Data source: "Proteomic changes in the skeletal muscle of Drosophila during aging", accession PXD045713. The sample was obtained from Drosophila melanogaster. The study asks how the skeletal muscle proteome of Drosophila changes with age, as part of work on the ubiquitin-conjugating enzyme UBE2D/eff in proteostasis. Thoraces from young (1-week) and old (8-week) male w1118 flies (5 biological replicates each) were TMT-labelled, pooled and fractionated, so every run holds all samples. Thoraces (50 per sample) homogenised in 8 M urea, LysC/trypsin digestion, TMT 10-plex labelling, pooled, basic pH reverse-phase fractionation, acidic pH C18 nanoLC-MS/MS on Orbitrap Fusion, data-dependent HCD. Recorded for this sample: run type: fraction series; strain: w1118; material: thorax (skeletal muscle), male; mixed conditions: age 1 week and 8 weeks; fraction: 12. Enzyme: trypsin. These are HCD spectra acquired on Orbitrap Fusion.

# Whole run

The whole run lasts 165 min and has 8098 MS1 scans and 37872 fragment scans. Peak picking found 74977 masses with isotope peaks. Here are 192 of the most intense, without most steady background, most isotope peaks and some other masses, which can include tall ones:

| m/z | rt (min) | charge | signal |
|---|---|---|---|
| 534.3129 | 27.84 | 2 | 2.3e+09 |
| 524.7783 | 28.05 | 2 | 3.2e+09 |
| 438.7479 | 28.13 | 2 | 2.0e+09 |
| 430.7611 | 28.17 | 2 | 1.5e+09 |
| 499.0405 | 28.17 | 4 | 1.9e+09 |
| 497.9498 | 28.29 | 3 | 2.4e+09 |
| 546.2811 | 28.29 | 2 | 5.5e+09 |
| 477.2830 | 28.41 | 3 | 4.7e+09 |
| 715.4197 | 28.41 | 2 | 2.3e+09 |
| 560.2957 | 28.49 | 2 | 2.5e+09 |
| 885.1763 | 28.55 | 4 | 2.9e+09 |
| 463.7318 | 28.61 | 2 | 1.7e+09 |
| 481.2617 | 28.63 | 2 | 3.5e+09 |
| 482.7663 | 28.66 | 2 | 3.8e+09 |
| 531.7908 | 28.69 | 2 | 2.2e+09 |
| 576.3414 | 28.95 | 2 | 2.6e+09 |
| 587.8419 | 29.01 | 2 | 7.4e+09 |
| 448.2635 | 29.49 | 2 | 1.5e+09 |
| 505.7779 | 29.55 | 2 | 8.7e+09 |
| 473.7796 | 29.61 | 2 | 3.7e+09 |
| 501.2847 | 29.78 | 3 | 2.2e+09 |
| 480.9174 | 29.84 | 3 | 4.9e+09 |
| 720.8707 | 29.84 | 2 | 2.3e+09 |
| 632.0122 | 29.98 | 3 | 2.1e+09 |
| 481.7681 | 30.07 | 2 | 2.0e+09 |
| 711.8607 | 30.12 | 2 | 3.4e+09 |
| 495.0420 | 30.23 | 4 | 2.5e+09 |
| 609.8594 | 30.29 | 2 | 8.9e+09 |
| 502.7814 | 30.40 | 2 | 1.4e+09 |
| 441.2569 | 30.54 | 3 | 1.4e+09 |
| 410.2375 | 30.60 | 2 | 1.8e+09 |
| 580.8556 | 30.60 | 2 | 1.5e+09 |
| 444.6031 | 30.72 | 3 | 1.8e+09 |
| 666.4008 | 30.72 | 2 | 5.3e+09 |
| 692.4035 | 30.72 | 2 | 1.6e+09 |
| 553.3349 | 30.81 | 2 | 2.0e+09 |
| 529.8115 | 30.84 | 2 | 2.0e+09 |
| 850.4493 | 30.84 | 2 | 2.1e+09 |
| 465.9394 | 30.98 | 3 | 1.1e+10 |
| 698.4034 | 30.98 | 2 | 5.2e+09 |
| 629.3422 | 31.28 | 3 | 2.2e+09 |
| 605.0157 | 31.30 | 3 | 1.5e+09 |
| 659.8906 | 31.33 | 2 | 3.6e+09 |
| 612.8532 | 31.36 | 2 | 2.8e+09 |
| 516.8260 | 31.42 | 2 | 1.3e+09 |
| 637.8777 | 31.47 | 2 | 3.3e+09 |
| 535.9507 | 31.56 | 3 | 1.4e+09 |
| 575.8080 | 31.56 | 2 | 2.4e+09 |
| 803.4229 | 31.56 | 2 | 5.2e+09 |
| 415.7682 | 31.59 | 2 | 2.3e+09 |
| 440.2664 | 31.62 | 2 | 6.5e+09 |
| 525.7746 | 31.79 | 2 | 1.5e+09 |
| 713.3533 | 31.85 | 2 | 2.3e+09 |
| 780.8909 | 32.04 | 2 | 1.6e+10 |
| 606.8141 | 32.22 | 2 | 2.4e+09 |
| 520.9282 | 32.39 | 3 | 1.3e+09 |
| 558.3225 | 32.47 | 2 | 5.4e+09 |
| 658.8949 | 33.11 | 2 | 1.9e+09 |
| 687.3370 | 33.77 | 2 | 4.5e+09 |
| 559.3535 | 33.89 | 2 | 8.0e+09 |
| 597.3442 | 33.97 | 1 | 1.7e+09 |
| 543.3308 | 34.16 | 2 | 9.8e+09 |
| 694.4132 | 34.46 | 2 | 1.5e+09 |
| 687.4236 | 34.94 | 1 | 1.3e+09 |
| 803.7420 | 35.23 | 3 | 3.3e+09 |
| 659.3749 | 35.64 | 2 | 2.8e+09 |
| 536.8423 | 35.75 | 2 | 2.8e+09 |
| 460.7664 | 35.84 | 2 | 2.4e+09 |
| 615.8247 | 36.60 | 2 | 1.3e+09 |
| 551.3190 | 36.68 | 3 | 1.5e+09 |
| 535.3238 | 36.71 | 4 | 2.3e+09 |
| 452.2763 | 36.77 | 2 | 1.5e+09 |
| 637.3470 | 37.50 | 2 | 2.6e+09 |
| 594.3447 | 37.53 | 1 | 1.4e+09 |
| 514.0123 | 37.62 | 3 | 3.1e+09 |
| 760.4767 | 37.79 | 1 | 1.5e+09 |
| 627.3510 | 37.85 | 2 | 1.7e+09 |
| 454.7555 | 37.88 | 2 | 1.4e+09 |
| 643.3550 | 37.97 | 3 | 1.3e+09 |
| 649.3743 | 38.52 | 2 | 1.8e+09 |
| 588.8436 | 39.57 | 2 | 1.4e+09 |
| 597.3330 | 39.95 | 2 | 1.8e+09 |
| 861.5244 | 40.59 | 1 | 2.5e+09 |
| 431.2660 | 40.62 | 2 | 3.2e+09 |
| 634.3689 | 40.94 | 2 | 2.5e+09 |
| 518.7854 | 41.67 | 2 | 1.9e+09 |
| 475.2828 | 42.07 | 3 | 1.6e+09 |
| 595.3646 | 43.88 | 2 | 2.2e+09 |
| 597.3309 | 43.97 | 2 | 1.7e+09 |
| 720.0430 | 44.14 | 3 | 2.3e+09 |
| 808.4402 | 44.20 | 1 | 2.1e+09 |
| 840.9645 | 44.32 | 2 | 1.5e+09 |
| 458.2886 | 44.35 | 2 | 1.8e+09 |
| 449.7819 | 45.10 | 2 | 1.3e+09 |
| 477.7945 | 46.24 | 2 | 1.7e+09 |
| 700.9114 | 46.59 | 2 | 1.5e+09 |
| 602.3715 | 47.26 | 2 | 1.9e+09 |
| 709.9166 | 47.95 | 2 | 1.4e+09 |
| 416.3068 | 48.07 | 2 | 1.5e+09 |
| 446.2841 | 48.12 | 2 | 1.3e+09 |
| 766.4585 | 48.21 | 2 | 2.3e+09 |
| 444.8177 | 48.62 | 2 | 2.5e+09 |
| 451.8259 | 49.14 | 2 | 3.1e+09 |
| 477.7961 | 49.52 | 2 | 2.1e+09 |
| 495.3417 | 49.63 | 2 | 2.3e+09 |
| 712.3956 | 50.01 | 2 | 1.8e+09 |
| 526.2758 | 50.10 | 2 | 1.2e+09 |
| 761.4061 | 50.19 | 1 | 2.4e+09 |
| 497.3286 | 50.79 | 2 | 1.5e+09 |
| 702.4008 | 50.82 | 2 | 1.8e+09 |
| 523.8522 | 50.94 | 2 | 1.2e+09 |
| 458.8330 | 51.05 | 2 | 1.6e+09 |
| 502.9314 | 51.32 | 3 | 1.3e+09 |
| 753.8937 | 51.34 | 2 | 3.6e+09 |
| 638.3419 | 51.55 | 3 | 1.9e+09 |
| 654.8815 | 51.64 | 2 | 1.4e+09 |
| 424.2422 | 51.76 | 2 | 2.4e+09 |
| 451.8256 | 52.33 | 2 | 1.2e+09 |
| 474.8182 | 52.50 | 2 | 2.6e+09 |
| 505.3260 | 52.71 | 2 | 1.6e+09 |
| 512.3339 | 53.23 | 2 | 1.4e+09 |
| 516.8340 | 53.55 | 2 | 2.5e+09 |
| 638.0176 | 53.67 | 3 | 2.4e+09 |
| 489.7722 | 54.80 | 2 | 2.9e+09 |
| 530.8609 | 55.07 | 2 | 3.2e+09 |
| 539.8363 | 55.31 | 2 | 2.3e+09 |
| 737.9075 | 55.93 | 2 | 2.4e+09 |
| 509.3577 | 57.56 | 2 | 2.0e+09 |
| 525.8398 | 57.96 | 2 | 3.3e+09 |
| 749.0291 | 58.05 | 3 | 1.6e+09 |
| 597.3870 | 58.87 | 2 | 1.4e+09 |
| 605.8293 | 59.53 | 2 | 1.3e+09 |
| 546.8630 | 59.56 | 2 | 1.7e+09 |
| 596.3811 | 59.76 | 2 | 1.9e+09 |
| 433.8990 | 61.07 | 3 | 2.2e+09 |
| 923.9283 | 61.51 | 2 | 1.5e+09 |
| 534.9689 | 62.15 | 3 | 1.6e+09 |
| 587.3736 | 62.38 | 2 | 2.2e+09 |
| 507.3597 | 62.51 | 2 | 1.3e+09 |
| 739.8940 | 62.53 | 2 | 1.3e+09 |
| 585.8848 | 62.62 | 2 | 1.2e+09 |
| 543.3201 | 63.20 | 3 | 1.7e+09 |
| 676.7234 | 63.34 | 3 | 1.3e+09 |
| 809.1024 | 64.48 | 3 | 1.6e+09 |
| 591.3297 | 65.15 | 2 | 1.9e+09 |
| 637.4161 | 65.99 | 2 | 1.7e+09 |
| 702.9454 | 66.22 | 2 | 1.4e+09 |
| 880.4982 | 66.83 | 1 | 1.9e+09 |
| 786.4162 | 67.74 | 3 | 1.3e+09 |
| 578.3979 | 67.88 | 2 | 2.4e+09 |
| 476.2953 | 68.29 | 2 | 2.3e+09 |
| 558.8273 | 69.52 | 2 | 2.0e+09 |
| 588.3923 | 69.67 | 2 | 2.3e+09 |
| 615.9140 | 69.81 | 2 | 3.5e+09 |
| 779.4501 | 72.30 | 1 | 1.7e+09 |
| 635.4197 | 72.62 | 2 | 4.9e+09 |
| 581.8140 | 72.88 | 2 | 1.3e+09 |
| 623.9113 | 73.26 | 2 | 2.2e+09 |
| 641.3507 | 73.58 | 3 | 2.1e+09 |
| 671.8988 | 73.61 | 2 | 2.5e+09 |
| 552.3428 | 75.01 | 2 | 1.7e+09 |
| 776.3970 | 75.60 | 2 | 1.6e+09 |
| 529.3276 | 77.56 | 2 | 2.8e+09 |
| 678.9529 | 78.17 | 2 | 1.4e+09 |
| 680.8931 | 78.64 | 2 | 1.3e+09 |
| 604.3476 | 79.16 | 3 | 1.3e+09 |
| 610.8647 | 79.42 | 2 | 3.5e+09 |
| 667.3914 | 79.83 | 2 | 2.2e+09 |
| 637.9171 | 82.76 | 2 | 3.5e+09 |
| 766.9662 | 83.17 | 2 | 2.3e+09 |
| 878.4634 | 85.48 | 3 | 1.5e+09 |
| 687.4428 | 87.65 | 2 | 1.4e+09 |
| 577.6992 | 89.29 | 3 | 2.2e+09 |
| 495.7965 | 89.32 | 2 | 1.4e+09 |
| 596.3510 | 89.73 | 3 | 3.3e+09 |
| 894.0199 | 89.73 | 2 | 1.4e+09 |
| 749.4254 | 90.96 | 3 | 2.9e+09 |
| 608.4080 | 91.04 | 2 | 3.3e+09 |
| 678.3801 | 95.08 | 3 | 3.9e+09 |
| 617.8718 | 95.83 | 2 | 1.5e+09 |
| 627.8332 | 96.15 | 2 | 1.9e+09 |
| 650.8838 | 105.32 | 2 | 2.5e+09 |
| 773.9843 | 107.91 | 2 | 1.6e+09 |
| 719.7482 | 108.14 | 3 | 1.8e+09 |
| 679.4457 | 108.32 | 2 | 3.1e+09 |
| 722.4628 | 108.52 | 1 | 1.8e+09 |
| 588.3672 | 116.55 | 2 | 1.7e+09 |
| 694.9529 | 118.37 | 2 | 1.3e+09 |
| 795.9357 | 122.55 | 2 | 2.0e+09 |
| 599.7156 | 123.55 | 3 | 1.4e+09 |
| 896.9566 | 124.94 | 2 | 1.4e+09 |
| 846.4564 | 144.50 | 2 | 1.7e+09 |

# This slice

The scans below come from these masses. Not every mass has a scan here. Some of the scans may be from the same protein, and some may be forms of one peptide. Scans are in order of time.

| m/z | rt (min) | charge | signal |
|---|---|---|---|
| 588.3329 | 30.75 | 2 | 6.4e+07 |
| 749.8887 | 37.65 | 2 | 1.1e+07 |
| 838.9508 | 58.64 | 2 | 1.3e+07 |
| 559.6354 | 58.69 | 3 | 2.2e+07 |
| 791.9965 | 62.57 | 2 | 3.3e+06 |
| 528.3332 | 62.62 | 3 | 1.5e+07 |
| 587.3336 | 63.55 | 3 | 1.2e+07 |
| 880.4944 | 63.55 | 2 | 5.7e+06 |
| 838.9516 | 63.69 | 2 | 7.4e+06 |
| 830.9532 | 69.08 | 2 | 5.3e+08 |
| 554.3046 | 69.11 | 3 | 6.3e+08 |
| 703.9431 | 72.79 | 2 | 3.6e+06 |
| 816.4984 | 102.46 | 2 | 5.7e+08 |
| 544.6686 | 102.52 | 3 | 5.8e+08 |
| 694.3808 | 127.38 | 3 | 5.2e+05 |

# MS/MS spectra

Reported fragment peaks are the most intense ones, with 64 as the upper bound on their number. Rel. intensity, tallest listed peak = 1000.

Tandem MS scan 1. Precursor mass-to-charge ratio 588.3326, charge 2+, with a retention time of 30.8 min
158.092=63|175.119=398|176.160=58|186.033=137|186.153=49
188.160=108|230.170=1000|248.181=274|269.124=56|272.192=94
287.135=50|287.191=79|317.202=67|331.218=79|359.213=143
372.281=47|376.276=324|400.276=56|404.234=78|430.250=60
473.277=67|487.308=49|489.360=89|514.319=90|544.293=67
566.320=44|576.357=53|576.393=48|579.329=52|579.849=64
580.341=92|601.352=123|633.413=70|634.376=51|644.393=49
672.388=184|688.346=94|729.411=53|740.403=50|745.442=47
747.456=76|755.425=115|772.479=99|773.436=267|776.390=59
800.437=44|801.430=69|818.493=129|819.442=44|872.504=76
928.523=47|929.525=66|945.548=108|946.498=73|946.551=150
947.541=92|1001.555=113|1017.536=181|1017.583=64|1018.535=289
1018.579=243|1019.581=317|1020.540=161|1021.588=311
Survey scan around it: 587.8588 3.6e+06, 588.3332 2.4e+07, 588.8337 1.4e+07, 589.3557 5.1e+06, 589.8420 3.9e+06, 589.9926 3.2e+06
Top hit: (+229.16)-GLNSATVER
Confidence: 0.99
Protein: Golgi to ER traffic protein 4 homolog (CG9853, Q9VN19)
Annotated peaks:
- 158.09: y1-NH3
- 175.12: y1
- 230.17: whole tag
- 287.14: y2-NH3
- 287.19: b1
- 372.28: a2
- 400.28: b2
- 514.32: b3
- 579.33: p-H2O 2+
- 601.35: b4
- 644.39: a5
- 672.39: b5
- 745.44: a6
- 755.43: b6-H2O
- 773.44: b6
- 776.39: y7
- 872.50: b7
- 1001.56: b8

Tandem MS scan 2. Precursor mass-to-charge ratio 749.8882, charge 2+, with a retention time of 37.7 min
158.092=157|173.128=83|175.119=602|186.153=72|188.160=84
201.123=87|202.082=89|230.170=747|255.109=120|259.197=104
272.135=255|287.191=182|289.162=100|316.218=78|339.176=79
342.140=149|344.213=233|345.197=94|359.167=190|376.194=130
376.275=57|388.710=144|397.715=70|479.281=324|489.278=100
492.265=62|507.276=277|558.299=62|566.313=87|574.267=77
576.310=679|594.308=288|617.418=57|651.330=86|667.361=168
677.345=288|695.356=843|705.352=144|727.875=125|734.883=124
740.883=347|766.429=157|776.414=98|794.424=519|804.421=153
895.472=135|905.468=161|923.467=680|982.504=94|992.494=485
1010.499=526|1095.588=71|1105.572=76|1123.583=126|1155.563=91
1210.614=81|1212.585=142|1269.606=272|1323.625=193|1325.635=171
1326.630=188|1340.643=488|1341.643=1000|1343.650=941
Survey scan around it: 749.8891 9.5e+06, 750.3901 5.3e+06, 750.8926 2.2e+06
Top hit: (+229.16)-GGYSTVESLSNR
Confidence: 0.99
Protein: Isoform A of Calcium-activated potassium channel slowpoke (slo, Q03720-5) (or a close relative)
Annotated peaks:
- 158.09: y1-NH3
- 173.13: internal-TV-CO
- 175.12: y1
- 201.12: internal-TV
- 202.08: internal-SN
- 230.17: whole tag
- 259.20: a1
- 272.14: y2-NH3
- 287.19: b1
- 289.16: y2
- 316.22: a2
- 344.21: b2
- 359.17: y3-NH3
- 376.19: y3
- 479.28: a3
- 489.28: y4
- 507.28: b3
- 558.30: y5-H2O
- 566.31: a4
- 576.31: y5
- 594.31: b4
- 667.36: a5
- 677.35: b5-H2O
- 695.36: b5
- 705.35: y6
- 740.88: p-H2O 2+
- 766.43: a6
- 776.41: b6-H2O
- 794.42: b6
- 804.42: y7
- 895.47: a7
- 905.47: y8
- 923.47: b7
- 982.50: a8
- 992.49: y9
- 1010.50: b8
- 1095.59: a9
- 1105.57: b9-H2O
- 1123.58: b9
- 1155.56: y10
- 1210.61: b10
- 1212.59: y11

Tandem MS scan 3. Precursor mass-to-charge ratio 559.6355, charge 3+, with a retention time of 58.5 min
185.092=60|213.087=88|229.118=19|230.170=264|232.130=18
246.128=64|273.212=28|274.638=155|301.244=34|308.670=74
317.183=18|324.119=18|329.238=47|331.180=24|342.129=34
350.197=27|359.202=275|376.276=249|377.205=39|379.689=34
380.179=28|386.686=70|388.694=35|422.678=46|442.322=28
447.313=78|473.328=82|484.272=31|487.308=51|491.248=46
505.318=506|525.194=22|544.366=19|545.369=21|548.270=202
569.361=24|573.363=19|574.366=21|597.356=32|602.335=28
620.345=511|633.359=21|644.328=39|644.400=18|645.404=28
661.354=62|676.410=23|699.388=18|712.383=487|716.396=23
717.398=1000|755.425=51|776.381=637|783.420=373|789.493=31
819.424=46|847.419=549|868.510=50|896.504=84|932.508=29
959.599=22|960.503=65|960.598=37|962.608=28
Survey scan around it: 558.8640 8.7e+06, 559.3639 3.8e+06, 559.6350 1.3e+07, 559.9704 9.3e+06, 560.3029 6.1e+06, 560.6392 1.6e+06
Top hit: (+229.16)-M(+15.99)NGLDAIPDEK(+229.16)
Confidence: 0.99
Protein: NADH dehydrogenase [ubiquinone] 1 alpha subcomplex subunit 1 (Q8SXW2)
Annotated peaks:
- 185.09: internal-PD-CO
- 213.09: internal-PD
- 229.12: internal-LD
- 230.17: whole tag
- 324.12: internal-PDE-H2O
- 342.13: internal-PDE
- 350.20: y4-H2O 2+
- 359.20: y4 2+
- 376.28: y1
- 377.21: b1
- 484.27: b3-CH4SO
- 487.31: y2-H2O
- 491.25: b2
- 505.32: y2
- 548.27: b3
- 597.36: b4-CH4SO
- 602.34: y3-H2O
- 620.35: y3
- 633.36: a4
- 644.33: b4-NH3
- 661.35: b4
- 699.39: y4-H2O
- 712.38: b5-CH4SO
- 717.40: y4
- 776.38: b5
- 783.42: b6-CH4SO
- 819.42: a6
- 847.42: b6
- 896.50: b7-CH4SO
- 932.51: a7
- 960.50: b7

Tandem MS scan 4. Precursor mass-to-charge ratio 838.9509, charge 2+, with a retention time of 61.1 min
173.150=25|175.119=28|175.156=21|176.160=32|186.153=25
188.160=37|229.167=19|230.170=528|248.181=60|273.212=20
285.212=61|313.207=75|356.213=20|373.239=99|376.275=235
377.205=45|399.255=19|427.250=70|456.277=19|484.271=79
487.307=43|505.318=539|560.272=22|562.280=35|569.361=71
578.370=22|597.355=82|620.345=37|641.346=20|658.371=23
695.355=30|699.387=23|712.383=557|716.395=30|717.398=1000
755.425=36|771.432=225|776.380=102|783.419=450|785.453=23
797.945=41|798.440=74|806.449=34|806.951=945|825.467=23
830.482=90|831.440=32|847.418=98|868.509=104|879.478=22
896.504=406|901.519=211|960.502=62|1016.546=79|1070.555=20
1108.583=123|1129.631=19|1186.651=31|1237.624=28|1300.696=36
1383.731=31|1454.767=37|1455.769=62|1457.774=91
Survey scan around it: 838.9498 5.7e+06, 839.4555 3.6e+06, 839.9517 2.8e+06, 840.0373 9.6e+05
Same neutral mass as scan 3, at another charge, but 3 min later. Shared peaks include that scan's b1, b5, b6, b7, y1, y2, y3 and y4.
Top hit: (+229.16)-M(+15.99)NGLDAIPDEK(+229.16)
Confidence: 0.99
Protein: NADH dehydrogenase [ubiquinone] 1 alpha subcomplex subunit 1 (Q8SXW2)
Annotated peaks:
- 230.17: whole tag
- 376.28: y1
- 377.21: b1
- 427.25: b2-CH4SO
- 484.27: b3-CH4SO
- 487.31: y2-H2O
- 505.32: y2
- 597.36: b4-CH4SO
- 620.35: y3
- 699.39: y4-H2O
- 712.38: b5-CH4SO
- 717.40: y4
- 776.38: b5
- 783.42: b6-CH4SO
- 806.95: p-CH4SO 2+
- 830.48: y5
- 847.42: b6
- 896.50: b7-CH4SO
- 901.52: y6
- 960.50: b7
- 1016.55: y7
- 1108.58: b9-CH4SO
- 1129.63: y8
- 1186.65: y9
- 1237.62: b10-CH4SO
- 1300.70: y10

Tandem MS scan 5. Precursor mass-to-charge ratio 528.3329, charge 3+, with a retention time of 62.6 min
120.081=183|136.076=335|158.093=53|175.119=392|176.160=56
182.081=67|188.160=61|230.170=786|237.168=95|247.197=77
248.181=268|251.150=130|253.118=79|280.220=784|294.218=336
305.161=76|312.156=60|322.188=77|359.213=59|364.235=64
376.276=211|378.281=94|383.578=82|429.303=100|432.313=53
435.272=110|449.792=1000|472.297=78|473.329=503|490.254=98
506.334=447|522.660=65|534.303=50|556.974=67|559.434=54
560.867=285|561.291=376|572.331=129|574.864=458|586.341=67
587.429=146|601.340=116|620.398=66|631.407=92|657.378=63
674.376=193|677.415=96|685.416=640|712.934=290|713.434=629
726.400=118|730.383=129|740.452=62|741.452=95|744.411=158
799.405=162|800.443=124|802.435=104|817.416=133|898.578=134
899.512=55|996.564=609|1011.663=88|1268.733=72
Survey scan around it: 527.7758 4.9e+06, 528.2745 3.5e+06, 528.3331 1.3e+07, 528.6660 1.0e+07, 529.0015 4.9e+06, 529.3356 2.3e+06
Top hit: (+229.16)-K(+229.16)PVDLHLFR
Confidence: 0.99
Protein: phospholipase A2 (CG6718, Q29R25)
Annotated peaks:
- 120.08: F immonium
- 158.09: y1-NH3
- 175.12: y1
- 230.17: whole tag
- 251.15: internal-LH
- 294.22: b1 2+
- 305.16: y2-NH3
- 312.16: internal-PVD
- 322.19: y2
- 364.24: internal-LHL
- 435.27: y3
- 449.79: b4 2+
- 506.33: b5 2+
- 522.66: p-NH3 3+
- 559.43: a1
- 572.33: y4
- 574.86: b6 2+
- 587.43: b1
- 631.41: b7 2+
- 685.42: y5
- 800.44: y6
- 898.58: b4
- 899.51: y7
- 996.56: y8
- 1011.66: b5

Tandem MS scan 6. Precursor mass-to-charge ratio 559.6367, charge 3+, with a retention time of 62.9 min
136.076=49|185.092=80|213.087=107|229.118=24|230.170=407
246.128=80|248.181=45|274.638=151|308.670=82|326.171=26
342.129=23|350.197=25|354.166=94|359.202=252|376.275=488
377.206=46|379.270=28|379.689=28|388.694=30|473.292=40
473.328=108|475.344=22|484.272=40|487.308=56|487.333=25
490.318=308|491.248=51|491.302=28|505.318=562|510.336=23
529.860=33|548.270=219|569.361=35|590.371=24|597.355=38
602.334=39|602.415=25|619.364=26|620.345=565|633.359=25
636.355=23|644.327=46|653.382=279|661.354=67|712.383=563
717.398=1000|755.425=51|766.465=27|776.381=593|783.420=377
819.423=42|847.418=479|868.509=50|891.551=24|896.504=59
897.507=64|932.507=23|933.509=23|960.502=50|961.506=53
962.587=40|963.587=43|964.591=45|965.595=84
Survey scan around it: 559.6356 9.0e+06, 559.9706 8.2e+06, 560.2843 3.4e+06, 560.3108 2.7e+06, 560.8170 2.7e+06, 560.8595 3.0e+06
The same neutral mass as scan 4, at another charge, but 2 min later. Shared peaks include scan 4's b1, b5, b6, b7, y1, y2, y3 and y4.
Top hit: (+229.16)-M(+15.99)NGLDAIPDEK(+229.16)
Confidence: 0.99
Protein: NADH dehydrogenase [ubiquinone] 1 alpha subcomplex subunit 1 (Q8SXW2)
Annotated peaks:
- 185.09: internal-PD-CO
- 213.09: internal-PD
- 229.12: internal-LD
- 230.17: whole tag
- 326.17: internal-IPD
- 342.13: internal-PDE
- 350.20: y4-H2O 2+
- 359.20: y4 2+
- 376.28: y1
- 377.21: b1
- 484.27: b3-CH4SO
- 487.31: y2-H2O
- 491.25: b2
- 505.32: y2
- 548.27: b3
- 597.36: b4-CH4SO
- 602.33: y3-H2O
- 620.35: y3
- 633.36: a4
- 644.33: b4-NH3
- 661.35: b4
- 712.38: b5-CH4SO
- 717.40: y4
- 776.38: b5
- 783.42: b6-CH4SO
- 819.42: a6
- 847.42: b6
- 896.50: b7-CH4SO
- 897.51: b7-CH4SO 13C
- 932.51: a7
- 933.51: a7 13C
- 960.50: b7
- 961.51: b7 13C

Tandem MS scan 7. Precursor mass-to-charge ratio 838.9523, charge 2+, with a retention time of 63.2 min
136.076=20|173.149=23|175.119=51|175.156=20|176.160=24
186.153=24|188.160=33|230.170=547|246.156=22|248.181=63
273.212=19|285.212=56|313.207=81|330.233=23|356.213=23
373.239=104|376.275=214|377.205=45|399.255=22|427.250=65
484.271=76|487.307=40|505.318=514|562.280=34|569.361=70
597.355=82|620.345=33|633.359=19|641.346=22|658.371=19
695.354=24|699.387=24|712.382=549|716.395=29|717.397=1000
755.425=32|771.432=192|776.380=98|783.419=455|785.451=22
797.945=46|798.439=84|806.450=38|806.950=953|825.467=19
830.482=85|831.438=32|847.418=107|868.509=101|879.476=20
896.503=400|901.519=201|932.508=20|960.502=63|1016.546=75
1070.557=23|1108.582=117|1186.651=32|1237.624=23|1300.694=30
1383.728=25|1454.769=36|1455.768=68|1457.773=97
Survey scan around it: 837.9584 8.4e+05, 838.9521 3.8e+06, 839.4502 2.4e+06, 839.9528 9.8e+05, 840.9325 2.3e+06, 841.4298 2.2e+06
The same neutral mass as scan 6, in a different charge state and at about the same time. Recurring here: that scan's b1, b5, b6, b7, y1, y2, y3 and y4.
Top hit: (+229.16)-M(+15.99)NGLDAIPDEK(+229.16)
Confidence: 0.99
Protein: NADH dehydrogenase [ubiquinone] 1 alpha subcomplex subunit 1 (Q8SXW2)
Annotated peaks:
- 230.17: whole tag
- 376.28: y1
- 377.21: b1
- 427.25: b2-CH4SO
- 484.27: b3-CH4SO
- 487.31: y2-H2O
- 505.32: y2
- 597.36: b4-CH4SO
- 620.35: y3
- 699.39: y4-H2O
- 712.38: b5-CH4SO
- 717.40: y4
- 776.38: b5
- 783.42: b6-CH4SO
- 806.95: p-CH4SO 2+
- 830.48: y5
- 847.42: b6
- 896.50: b7-CH4SO
- 901.52: y6
- 932.51: a7
- 960.50: b7
- 1016.55: y7
- 1108.58: b9-CH4SO
- 1186.65: y9
- 1237.62: b10-CH4SO
- 1300.69: y10

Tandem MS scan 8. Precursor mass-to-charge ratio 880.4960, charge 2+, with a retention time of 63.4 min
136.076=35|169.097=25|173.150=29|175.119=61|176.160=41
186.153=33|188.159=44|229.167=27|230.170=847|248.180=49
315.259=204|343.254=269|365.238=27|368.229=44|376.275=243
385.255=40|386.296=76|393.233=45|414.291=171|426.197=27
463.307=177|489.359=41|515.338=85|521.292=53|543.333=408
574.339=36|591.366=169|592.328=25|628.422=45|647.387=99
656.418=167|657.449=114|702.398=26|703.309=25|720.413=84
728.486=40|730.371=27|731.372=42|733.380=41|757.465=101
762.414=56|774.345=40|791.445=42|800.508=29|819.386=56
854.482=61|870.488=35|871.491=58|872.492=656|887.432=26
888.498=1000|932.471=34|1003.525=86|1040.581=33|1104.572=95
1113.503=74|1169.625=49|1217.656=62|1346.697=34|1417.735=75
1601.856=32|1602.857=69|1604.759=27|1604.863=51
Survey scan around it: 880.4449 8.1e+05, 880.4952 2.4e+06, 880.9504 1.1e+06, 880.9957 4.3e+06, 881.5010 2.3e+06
Top hit: (+229.16)-IAELTDPAEQSK(+229.16)
Confidence: 0.99
Protein: Oxysterol-binding protein (CG1513-RA, D3DMG7)
Annotated peaks:
- 169.10: internal-PA
- 230.17: whole tag
- 315.26: a1
- 343.25: b1
- 376.28: y1
- 386.30: a2
- 414.29: b2
- 426.20: internal-PAEQ
- 463.31: y2
- 515.34: a3
- 543.33: b3
- 574.34: y3-NH3
- 591.37: y3
- 628.42: a4
- 656.42: b4
- 702.40: y4-H2O
- 720.41: y4
- 757.47: b5
- 791.45: y5
- 854.48: b6-H2O
- 870.49: y6-H2O
- 871.49: p-H2O 2+
- 872.49: b6
- 888.50: y6
- 1003.53: y7
- 1040.58: b8
- 1104.57: y8
- 1169.63: b9
- 1217.66: y9
- 1346.70: y10
- 1417.74: y11

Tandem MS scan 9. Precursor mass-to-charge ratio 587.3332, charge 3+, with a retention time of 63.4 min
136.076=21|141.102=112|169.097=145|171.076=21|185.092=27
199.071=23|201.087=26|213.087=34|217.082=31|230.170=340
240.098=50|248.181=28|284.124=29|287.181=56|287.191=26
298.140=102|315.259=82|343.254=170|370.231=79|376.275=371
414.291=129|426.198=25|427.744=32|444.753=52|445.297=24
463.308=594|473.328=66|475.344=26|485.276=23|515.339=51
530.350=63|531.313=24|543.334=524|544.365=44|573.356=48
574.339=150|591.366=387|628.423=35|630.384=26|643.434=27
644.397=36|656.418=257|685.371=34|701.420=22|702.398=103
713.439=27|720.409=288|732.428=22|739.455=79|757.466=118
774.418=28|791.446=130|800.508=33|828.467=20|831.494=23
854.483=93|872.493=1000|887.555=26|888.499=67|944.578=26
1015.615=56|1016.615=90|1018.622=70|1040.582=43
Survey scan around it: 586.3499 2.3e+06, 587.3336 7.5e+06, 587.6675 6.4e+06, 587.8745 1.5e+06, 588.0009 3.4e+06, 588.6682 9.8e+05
The same neutral mass as scan 8, at another charge and at about the same time. Recurring here: that scan's b6, b8, y1, y2, y3, y4, y5 and y6.
Top hit: (+229.16)-IAELTDPAEQSK(+229.16)
Confidence: 0.99
Protein: Oxysterol-binding protein (CG1513-RA, D3DMG7)
Annotated peaks:
- 141.10: internal-PA-CO
- 169.10: internal-PA
- 185.09: internal-DP-CO
- 199.07: internal-TD-H2O
- 201.09: internal-AE
- 213.09: internal-DP
- 217.08: internal-TD
- 230.17: whole tag
- 284.12: internal-DPA
- 287.18: y3-H2O 2+
- 298.14: internal-PAE
- 315.26: a1
- 343.25: b1
- 376.28: y1
- 414.29: b2
- 426.20: internal-PAEQ
- 444.75: y6 2+
- 445.30: y2-H2O
- 463.31: y2
- 515.34: a3
- 543.33: b3
- 573.36: y3-H2O
- 574.34: y3-NH3
- 591.37: y3
- 628.42: a4
- 656.42: b4
- 702.40: y4-H2O
- 720.41: y4
- 739.46: b5-H2O
- 757.47: b5
- 774.42: y5-NH3
- 791.45: y5
- 854.48: b6-H2O
- 872.49: b6
- 888.50: y6
- 1040.58: b8
Probably mixed in: (+229.16)-LVGMPAK(+229.16)/2 at m/z 587.38, with y3 544.37, b4 630.38, y5 732.43, y6 831.49

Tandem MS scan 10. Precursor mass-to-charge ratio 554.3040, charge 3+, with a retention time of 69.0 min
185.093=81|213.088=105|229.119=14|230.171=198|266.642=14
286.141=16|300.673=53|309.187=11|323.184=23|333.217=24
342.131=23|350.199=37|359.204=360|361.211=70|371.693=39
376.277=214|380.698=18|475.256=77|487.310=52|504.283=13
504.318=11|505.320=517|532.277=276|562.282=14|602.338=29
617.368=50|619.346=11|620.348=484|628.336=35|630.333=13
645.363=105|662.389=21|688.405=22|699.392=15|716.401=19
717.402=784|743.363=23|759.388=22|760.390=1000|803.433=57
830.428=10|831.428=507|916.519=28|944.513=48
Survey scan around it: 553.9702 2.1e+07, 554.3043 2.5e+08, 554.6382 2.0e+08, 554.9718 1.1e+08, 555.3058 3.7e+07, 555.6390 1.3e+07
Against scan 3, this peptide measures about 15.99 Da lighter. The peaks in common include that scan's y1, y2, y3, y4 and y4 2+. Moved by the same mass: scan 3's b1 to 361.21, b2 to 475.26, b3 to 532.28, b4 to 645.36, b5 to 760.39.
Top hit: (+229.16)-MNGLDAIPDEK(+229.16)
Confidence: 0.99
Protein: NADH dehydrogenase [ubiquinone] 1 alpha subcomplex subunit 1 (Q8SXW2)
Annotated peaks:
- 185.09: internal-PD-CO
- 213.09: internal-PD
- 229.12: internal-LD
- 230.17: whole tag
- 286.14: internal-GLD
- 333.22: a1
- 342.13: internal-PDE
- 350.20: y4-H2O 2+
- 359.20: y4 2+
- 361.21: b1
- 376.28: y1
- 475.26: b2
- 487.31: y2-H2O
- 504.28: a3
- 505.32: y2
- 532.28: b3
- 602.34: y3-H2O
- 617.37: a4
- 620.35: y3
- 628.34: b4-NH3
- 645.36: b4
- 699.39: y4-H2O
- 717.40: y4
- 743.36: b5-NH3
- 760.39: b5
- 803.43: a6
- 831.43: b6
- 916.52: a7
- 944.51: b7

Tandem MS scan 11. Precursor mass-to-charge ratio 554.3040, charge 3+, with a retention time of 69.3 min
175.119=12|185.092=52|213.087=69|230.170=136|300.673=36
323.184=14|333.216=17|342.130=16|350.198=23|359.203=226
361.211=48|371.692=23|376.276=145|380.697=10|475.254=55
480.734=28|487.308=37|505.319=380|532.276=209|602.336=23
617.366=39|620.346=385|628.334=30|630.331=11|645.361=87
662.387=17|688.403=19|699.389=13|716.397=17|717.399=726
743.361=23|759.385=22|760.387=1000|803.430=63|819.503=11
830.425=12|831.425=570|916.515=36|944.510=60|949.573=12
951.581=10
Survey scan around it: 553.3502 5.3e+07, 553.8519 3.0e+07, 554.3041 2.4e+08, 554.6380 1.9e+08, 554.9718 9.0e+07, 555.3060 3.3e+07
The same precursor as scan 10 and at about the same time. The peaks in common include scan 10's b5, b6, b7, y1, y2, y3, y4 and y4 2+.
Top hit: (+229.16)-MNGLDAIPDEK(+229.16)
Confidence: 0.99
Protein: NADH dehydrogenase [ubiquinone] 1 alpha subcomplex subunit 1 (Q8SXW2)
Annotated peaks:
- 185.09: internal-PD-CO
- 213.09: internal-PD
- 230.17: whole tag
- 333.22: a1
- 342.13: internal-PDE
- 350.20: y4-H2O 2+
- 359.20: y4 2+
- 361.21: b1
- 376.28: y1
- 475.25: b2
- 487.31: y2-H2O
- 505.32: y2
- 532.28: b3
- 602.34: y3-H2O
- 617.37: a4
- 620.35: y3
- 628.33: b4-NH3
- 645.36: b4
- 699.39: y4-H2O
- 717.40: y4
- 743.36: b5-NH3
- 760.39: b5
- 803.43: a6
- 831.43: b6
- 916.52: a7
- 944.51: b7

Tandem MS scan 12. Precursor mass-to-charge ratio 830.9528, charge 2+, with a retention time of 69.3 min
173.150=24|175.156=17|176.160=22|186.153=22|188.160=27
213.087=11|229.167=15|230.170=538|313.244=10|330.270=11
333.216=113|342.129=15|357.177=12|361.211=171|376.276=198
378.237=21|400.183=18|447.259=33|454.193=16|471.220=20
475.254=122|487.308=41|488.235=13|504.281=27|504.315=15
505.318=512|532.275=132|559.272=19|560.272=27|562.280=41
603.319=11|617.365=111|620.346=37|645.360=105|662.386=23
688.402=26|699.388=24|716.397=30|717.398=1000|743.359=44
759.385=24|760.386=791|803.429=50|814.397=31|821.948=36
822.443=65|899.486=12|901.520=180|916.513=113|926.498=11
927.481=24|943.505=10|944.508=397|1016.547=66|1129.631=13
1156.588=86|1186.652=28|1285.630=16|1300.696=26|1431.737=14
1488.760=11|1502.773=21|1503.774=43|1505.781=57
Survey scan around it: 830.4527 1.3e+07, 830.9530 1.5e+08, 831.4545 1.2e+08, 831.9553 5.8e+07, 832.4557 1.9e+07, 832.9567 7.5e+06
Same neutral mass as scan 10, at another charge and at about the same time. Shared peaks include scan 10's b3, b4, b5, b7, y1, y2, y3 and y4.
Top hit: (+229.16)-MNGLDAIPDEK(+229.16)
Confidence: 0.99
Protein: NADH dehydrogenase [ubiquinone] 1 alpha subcomplex subunit 1 (Q8SXW2)
Annotated peaks:
- 213.09: internal-PD
- 230.17: whole tag
- 333.22: a1
- 342.13: internal-PDE
- 357.18: internal-GLDA
- 361.21: b1
- 376.28: y1
- 400.18: internal-NGLD
- 447.26: a2
- 475.25: b2
- 487.31: y2-H2O
- 504.28: a3
- 505.32: y2
- 532.28: b3
- 603.32: y3-NH3
- 617.37: a4
- 620.35: y3
- 645.36: b4
- 699.39: y4-H2O
- 717.40: y4
- 743.36: b5-NH3
- 760.39: b5
- 814.40: b6-NH3
- 821.95: p-H2O 2+
- 822.44: p-NH3 2+
- 901.52: y6
- 916.51: a7
- 926.50: b7-H2O
- 927.48: b7-NH3
- 944.51: b7
- 1016.55: y7
- 1129.63: y8
- 1156.59: b9
- 1186.65: y9
- 1285.63: b10
- 1300.70: y10

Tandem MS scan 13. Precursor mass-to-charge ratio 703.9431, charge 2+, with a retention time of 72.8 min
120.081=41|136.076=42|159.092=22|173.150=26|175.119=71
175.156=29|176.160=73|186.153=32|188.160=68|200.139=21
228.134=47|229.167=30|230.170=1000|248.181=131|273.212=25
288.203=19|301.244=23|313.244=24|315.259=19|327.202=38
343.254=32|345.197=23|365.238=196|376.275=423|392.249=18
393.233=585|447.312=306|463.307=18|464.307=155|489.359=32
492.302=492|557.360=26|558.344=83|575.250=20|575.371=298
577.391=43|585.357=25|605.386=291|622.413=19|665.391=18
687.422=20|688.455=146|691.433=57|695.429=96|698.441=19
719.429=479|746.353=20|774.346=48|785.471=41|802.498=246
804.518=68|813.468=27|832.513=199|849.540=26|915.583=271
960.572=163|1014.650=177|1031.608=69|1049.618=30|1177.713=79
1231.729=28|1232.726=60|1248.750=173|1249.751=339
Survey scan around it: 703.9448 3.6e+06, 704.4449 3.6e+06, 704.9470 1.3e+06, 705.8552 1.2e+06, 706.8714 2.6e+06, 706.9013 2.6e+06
Top hit: (+229.16)-YVLNIQAK(+229.16)
Confidence: 0.99
Protein: Protein nutcracker (ntc, Q8SX86)
Annotated peaks:
- 136.08: Y immonium
- 200.14: internal-LN-CO
- 228.13: internal-LN
- 230.17: whole tag
- 327.20: internal-VLN
- 365.24: a1
- 376.28: y1
- 393.23: b1
- 447.31: y2
- 464.31: a2
- 492.30: b2
- 557.36: y3-H2O
- 558.34: y3-NH3
- 575.37: y3
- 577.39: a3
- 605.39: b3
- 688.46: y4
- 691.43: a4
- 695.43: p-NH3 2+
- 719.43: b4
- 785.47: y5-NH3
- 802.50: y5
- 804.52: a5
- 832.51: b5
- 915.58: y6
- 960.57: b6
- 1014.65: y7
- 1031.61: b7

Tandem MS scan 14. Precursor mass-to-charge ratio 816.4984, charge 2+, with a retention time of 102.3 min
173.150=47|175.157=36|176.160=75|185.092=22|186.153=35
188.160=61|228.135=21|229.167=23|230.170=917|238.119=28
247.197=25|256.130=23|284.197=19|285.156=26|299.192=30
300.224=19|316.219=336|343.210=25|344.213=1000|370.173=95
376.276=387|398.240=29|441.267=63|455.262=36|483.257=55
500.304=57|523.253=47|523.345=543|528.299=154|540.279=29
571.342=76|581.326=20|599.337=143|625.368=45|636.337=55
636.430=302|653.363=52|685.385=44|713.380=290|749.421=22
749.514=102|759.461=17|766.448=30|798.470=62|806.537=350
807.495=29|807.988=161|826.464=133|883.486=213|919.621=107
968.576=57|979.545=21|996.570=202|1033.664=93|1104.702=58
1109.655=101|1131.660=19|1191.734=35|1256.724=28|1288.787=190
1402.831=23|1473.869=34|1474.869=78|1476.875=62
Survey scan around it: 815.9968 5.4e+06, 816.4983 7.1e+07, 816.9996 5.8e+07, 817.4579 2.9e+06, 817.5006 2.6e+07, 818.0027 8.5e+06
Top hit: (+229.16)-NPSANLGLIFK(+229.16)
Confidence: 0.99
Protein: Very long-chain specific acyl-CoA dehydrogenase, mitochondrial (CG7461-RB, C9QPI7)
Annotated peaks:
- 185.09: internal-PS
- 228.14: internal-NL
- 230.17: whole tag
- 238.12: internal-PSA-H2O
- 256.13: internal-PSA
- 284.20: internal-LGL
- 285.16: internal-NLG
- 316.22: a1
- 344.21: b1
- 370.17: internal-PSAN
- 376.28: y1
- 398.24: internal-NLGL
- 441.27: b2
- 483.26: internal-PSANL
- 500.30: a3
- 523.35: y2
- 528.30: b3
- 540.28: internal-PSANLG
- 571.34: a4
- 581.33: b4-H2O
- 599.34: b4
- 636.43: y3
- 685.39: a5
- 713.38: b5
- 749.51: y4
- 798.47: a6
- 806.54: y5
- 807.50: p-H2O 2+
- 807.99: p-NH3 2+
- 826.46: b6
- 883.49: b7
- 919.62: y6
- 968.58: a8
- 979.55: b8-NH3
- 996.57: b8
- 1033.66: y7
- 1104.70: y8
- 1109.66: b9
- 1191.73: y9
- 1256.72: b10
- 1288.79: y10

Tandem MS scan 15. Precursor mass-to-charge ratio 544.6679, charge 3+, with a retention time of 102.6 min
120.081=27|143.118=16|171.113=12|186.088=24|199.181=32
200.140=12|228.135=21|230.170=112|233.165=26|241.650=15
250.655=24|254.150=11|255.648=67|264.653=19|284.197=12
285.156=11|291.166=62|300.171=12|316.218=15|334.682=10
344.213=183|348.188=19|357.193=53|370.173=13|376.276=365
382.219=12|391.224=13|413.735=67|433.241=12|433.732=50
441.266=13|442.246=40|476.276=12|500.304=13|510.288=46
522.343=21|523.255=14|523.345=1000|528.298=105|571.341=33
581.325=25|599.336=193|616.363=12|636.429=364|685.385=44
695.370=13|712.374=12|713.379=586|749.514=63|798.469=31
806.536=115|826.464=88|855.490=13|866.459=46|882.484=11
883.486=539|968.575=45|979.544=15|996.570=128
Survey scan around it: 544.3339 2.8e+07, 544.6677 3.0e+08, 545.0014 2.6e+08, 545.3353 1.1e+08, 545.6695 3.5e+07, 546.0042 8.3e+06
Same neutral mass as scan 14, at another charge and at about the same time. Recurring here: that scan's b6, b7, b8, y1, y2, y3, y4 and y5.
Top hit: (+229.16)-NPSANLGLIFK(+229.16)
Confidence: 0.99
Protein: Very long-chain specific acyl-CoA dehydrogenase, mitochondrial (CG7461-RB, C9QPI7)
Annotated peaks:
- 120.08: F immonium
- 143.12: internal-LG-CO
- 171.11: internal-LG
- 186.09: internal-AN
- 200.14: internal-NL-CO
- 228.14: internal-NL
- 230.17: whole tag
- 284.20: internal-LGL
- 285.16: internal-NLG
- 316.22: a1
- 344.21: b1
- 370.17: internal-PSAN
- 376.28: y1
- 441.27: b2
- 500.30: a3
- 510.29: b3-H2O
- 523.35: y2
- 528.30: b3
- 571.34: a4
- 581.33: b4-H2O
- 599.34: b4
- 636.43: y3
- 685.39: a5
- 695.37: b5-H2O
- 713.38: b5
- 749.51: y4
- 798.47: a6
- 806.54: y5
- 826.46: b6
- 855.49: a7
- 866.46: b7-NH3
- 883.49: b7
- 968.58: a8
- 979.54: b8-NH3
- 996.57: b8

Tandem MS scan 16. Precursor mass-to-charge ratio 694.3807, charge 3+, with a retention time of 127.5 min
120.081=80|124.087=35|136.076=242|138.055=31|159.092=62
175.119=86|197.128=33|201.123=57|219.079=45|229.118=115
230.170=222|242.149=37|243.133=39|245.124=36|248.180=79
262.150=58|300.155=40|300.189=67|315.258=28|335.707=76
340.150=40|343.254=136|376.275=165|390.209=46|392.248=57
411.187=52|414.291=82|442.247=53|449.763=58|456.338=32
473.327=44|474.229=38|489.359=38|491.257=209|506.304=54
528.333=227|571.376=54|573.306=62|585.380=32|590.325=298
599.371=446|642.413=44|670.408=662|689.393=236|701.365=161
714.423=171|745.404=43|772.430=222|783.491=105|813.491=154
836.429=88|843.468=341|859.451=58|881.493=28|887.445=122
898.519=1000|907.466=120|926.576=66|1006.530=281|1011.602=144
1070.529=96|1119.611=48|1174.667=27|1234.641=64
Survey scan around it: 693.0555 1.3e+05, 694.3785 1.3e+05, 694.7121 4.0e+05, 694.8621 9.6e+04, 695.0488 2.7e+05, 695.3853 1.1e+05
Top hit: (+229.16)-LANAAIDIYAM(+15.99)VVTQSR
Confidence: 0.99
Protein: Very long-chain specific acyl-CoA dehydrogenase, mitochondrial (CG7461-RB, C9QPI7)
Annotated peaks:
- 136.08: Y immonium
- 175.12: y1
- 201.12: internal-VT
- 219.08: internal-AM(+15.99)
- 229.12: internal-ID
- 230.17: whole tag
- 245.12: y2-NH3
- 262.15: y2
- 300.16: internal-AID
- 300.19: internal-VVT
- 315.26: a1
- 343.25: b1
- 390.21: y3
- 414.29: b2
- 474.23: y4-NH3
- 491.26: y4
- 528.33: b3
- 571.38: a4
- 590.33: y5
- 599.37: b4
- 642.41: a5
- 670.41: b5
- 689.39: y6
- 772.43: y7-CH4SO
- 783.49: b6
- 836.43: y7
- 843.47: y8-CH4SO
- 881.49: b7-NH3
- 898.52: b7
- 907.47: y8
- 1006.53: y9-CH4SO
- 1011.60: b8
- 1070.53: y9
- 1119.61: y10-CH4SO
- 1174.67: b9
- 1234.64: y11-CH4SO

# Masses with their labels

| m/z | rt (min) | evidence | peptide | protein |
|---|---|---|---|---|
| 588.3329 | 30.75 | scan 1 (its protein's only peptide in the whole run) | (+229.16)-GLNSATVER | CG9853 (rests on one peptide) |
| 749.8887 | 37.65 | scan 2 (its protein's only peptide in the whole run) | (+229.16)-GGYSTVESLSNR | slo (or a close relative) (rests on one peptide) |
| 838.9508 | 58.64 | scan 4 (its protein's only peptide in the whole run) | (+229.16)-M(+15.99)NGLDAIPDEK(+229.16) | NADH dehydrogenase [ubiquinone] 1 alpha subcomplex subunit 1 (Q8SXW2) (rests on one peptide) |
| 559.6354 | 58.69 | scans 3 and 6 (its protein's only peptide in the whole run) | (+229.16)-M(+15.99)NGLDAIPDEK(+229.16) | NADH dehydrogenase [ubiquinone] 1 alpha subcomplex subunit 1 (Q8SXW2) (rests on one peptide) |
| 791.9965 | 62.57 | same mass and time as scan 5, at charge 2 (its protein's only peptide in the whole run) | (+229.16)-K(+229.16)PVDLHLFR | phospholipase A2 (Q29R25) (rests on one peptide) |
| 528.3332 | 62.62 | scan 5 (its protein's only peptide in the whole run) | (+229.16)-K(+229.16)PVDLHLFR | phospholipase A2 (Q29R25) (rests on one peptide) |
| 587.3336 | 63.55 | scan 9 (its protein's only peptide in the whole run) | (+229.16)-IAELTDPAEQSK(+229.16) | Oxysterol-binding protein (D3DMG7) (rests on one peptide) |
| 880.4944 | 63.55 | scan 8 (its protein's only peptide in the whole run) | (+229.16)-IAELTDPAEQSK(+229.16) | Oxysterol-binding protein (D3DMG7) (rests on one peptide) |
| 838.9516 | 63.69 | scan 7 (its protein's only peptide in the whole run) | (+229.16)-M(+15.99)NGLDAIPDEK(+229.16) | NADH dehydrogenase [ubiquinone] 1 alpha subcomplex subunit 1 (Q8SXW2) (rests on one peptide) |
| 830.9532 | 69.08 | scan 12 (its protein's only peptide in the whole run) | (+229.16)-MNGLDAIPDEK(+229.16) | NADH dehydrogenase [ubiquinone] 1 alpha subcomplex subunit 1 (Q8SXW2) (rests on one peptide) |
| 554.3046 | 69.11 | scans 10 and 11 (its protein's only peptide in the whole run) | (+229.16)-MNGLDAIPDEK(+229.16) | NADH dehydrogenase [ubiquinone] 1 alpha subcomplex subunit 1 (Q8SXW2) (rests on one peptide) |
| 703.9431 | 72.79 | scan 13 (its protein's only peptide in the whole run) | (+229.16)-YVLNIQAK(+229.16) | ntc (rests on one peptide) |
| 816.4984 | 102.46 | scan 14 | (+229.16)-NPSANLGLIFK(+229.16) | Very long-chain specific acyl-CoA dehydrogenase, mitochondrial (C9QPI7) |
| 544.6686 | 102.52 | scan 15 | (+229.16)-NPSANLGLIFK(+229.16) | Very long-chain specific acyl-CoA dehydrogenase, mitochondrial (C9QPI7) |
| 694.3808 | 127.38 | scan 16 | (+229.16)-LANAAIDIYAM(+15.99)VVTQSR | Very long-chain specific acyl-CoA dehydrogenase, mitochondrial (C9QPI7) |

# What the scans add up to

- Scans 14, 15 and 16: 2 peptides of Very long-chain specific acyl-CoA dehydrogenase, mitochondrial (CG7461-RB, C9QPI7). These scans cover residues 483-493 and 557-573 of its 644 residues.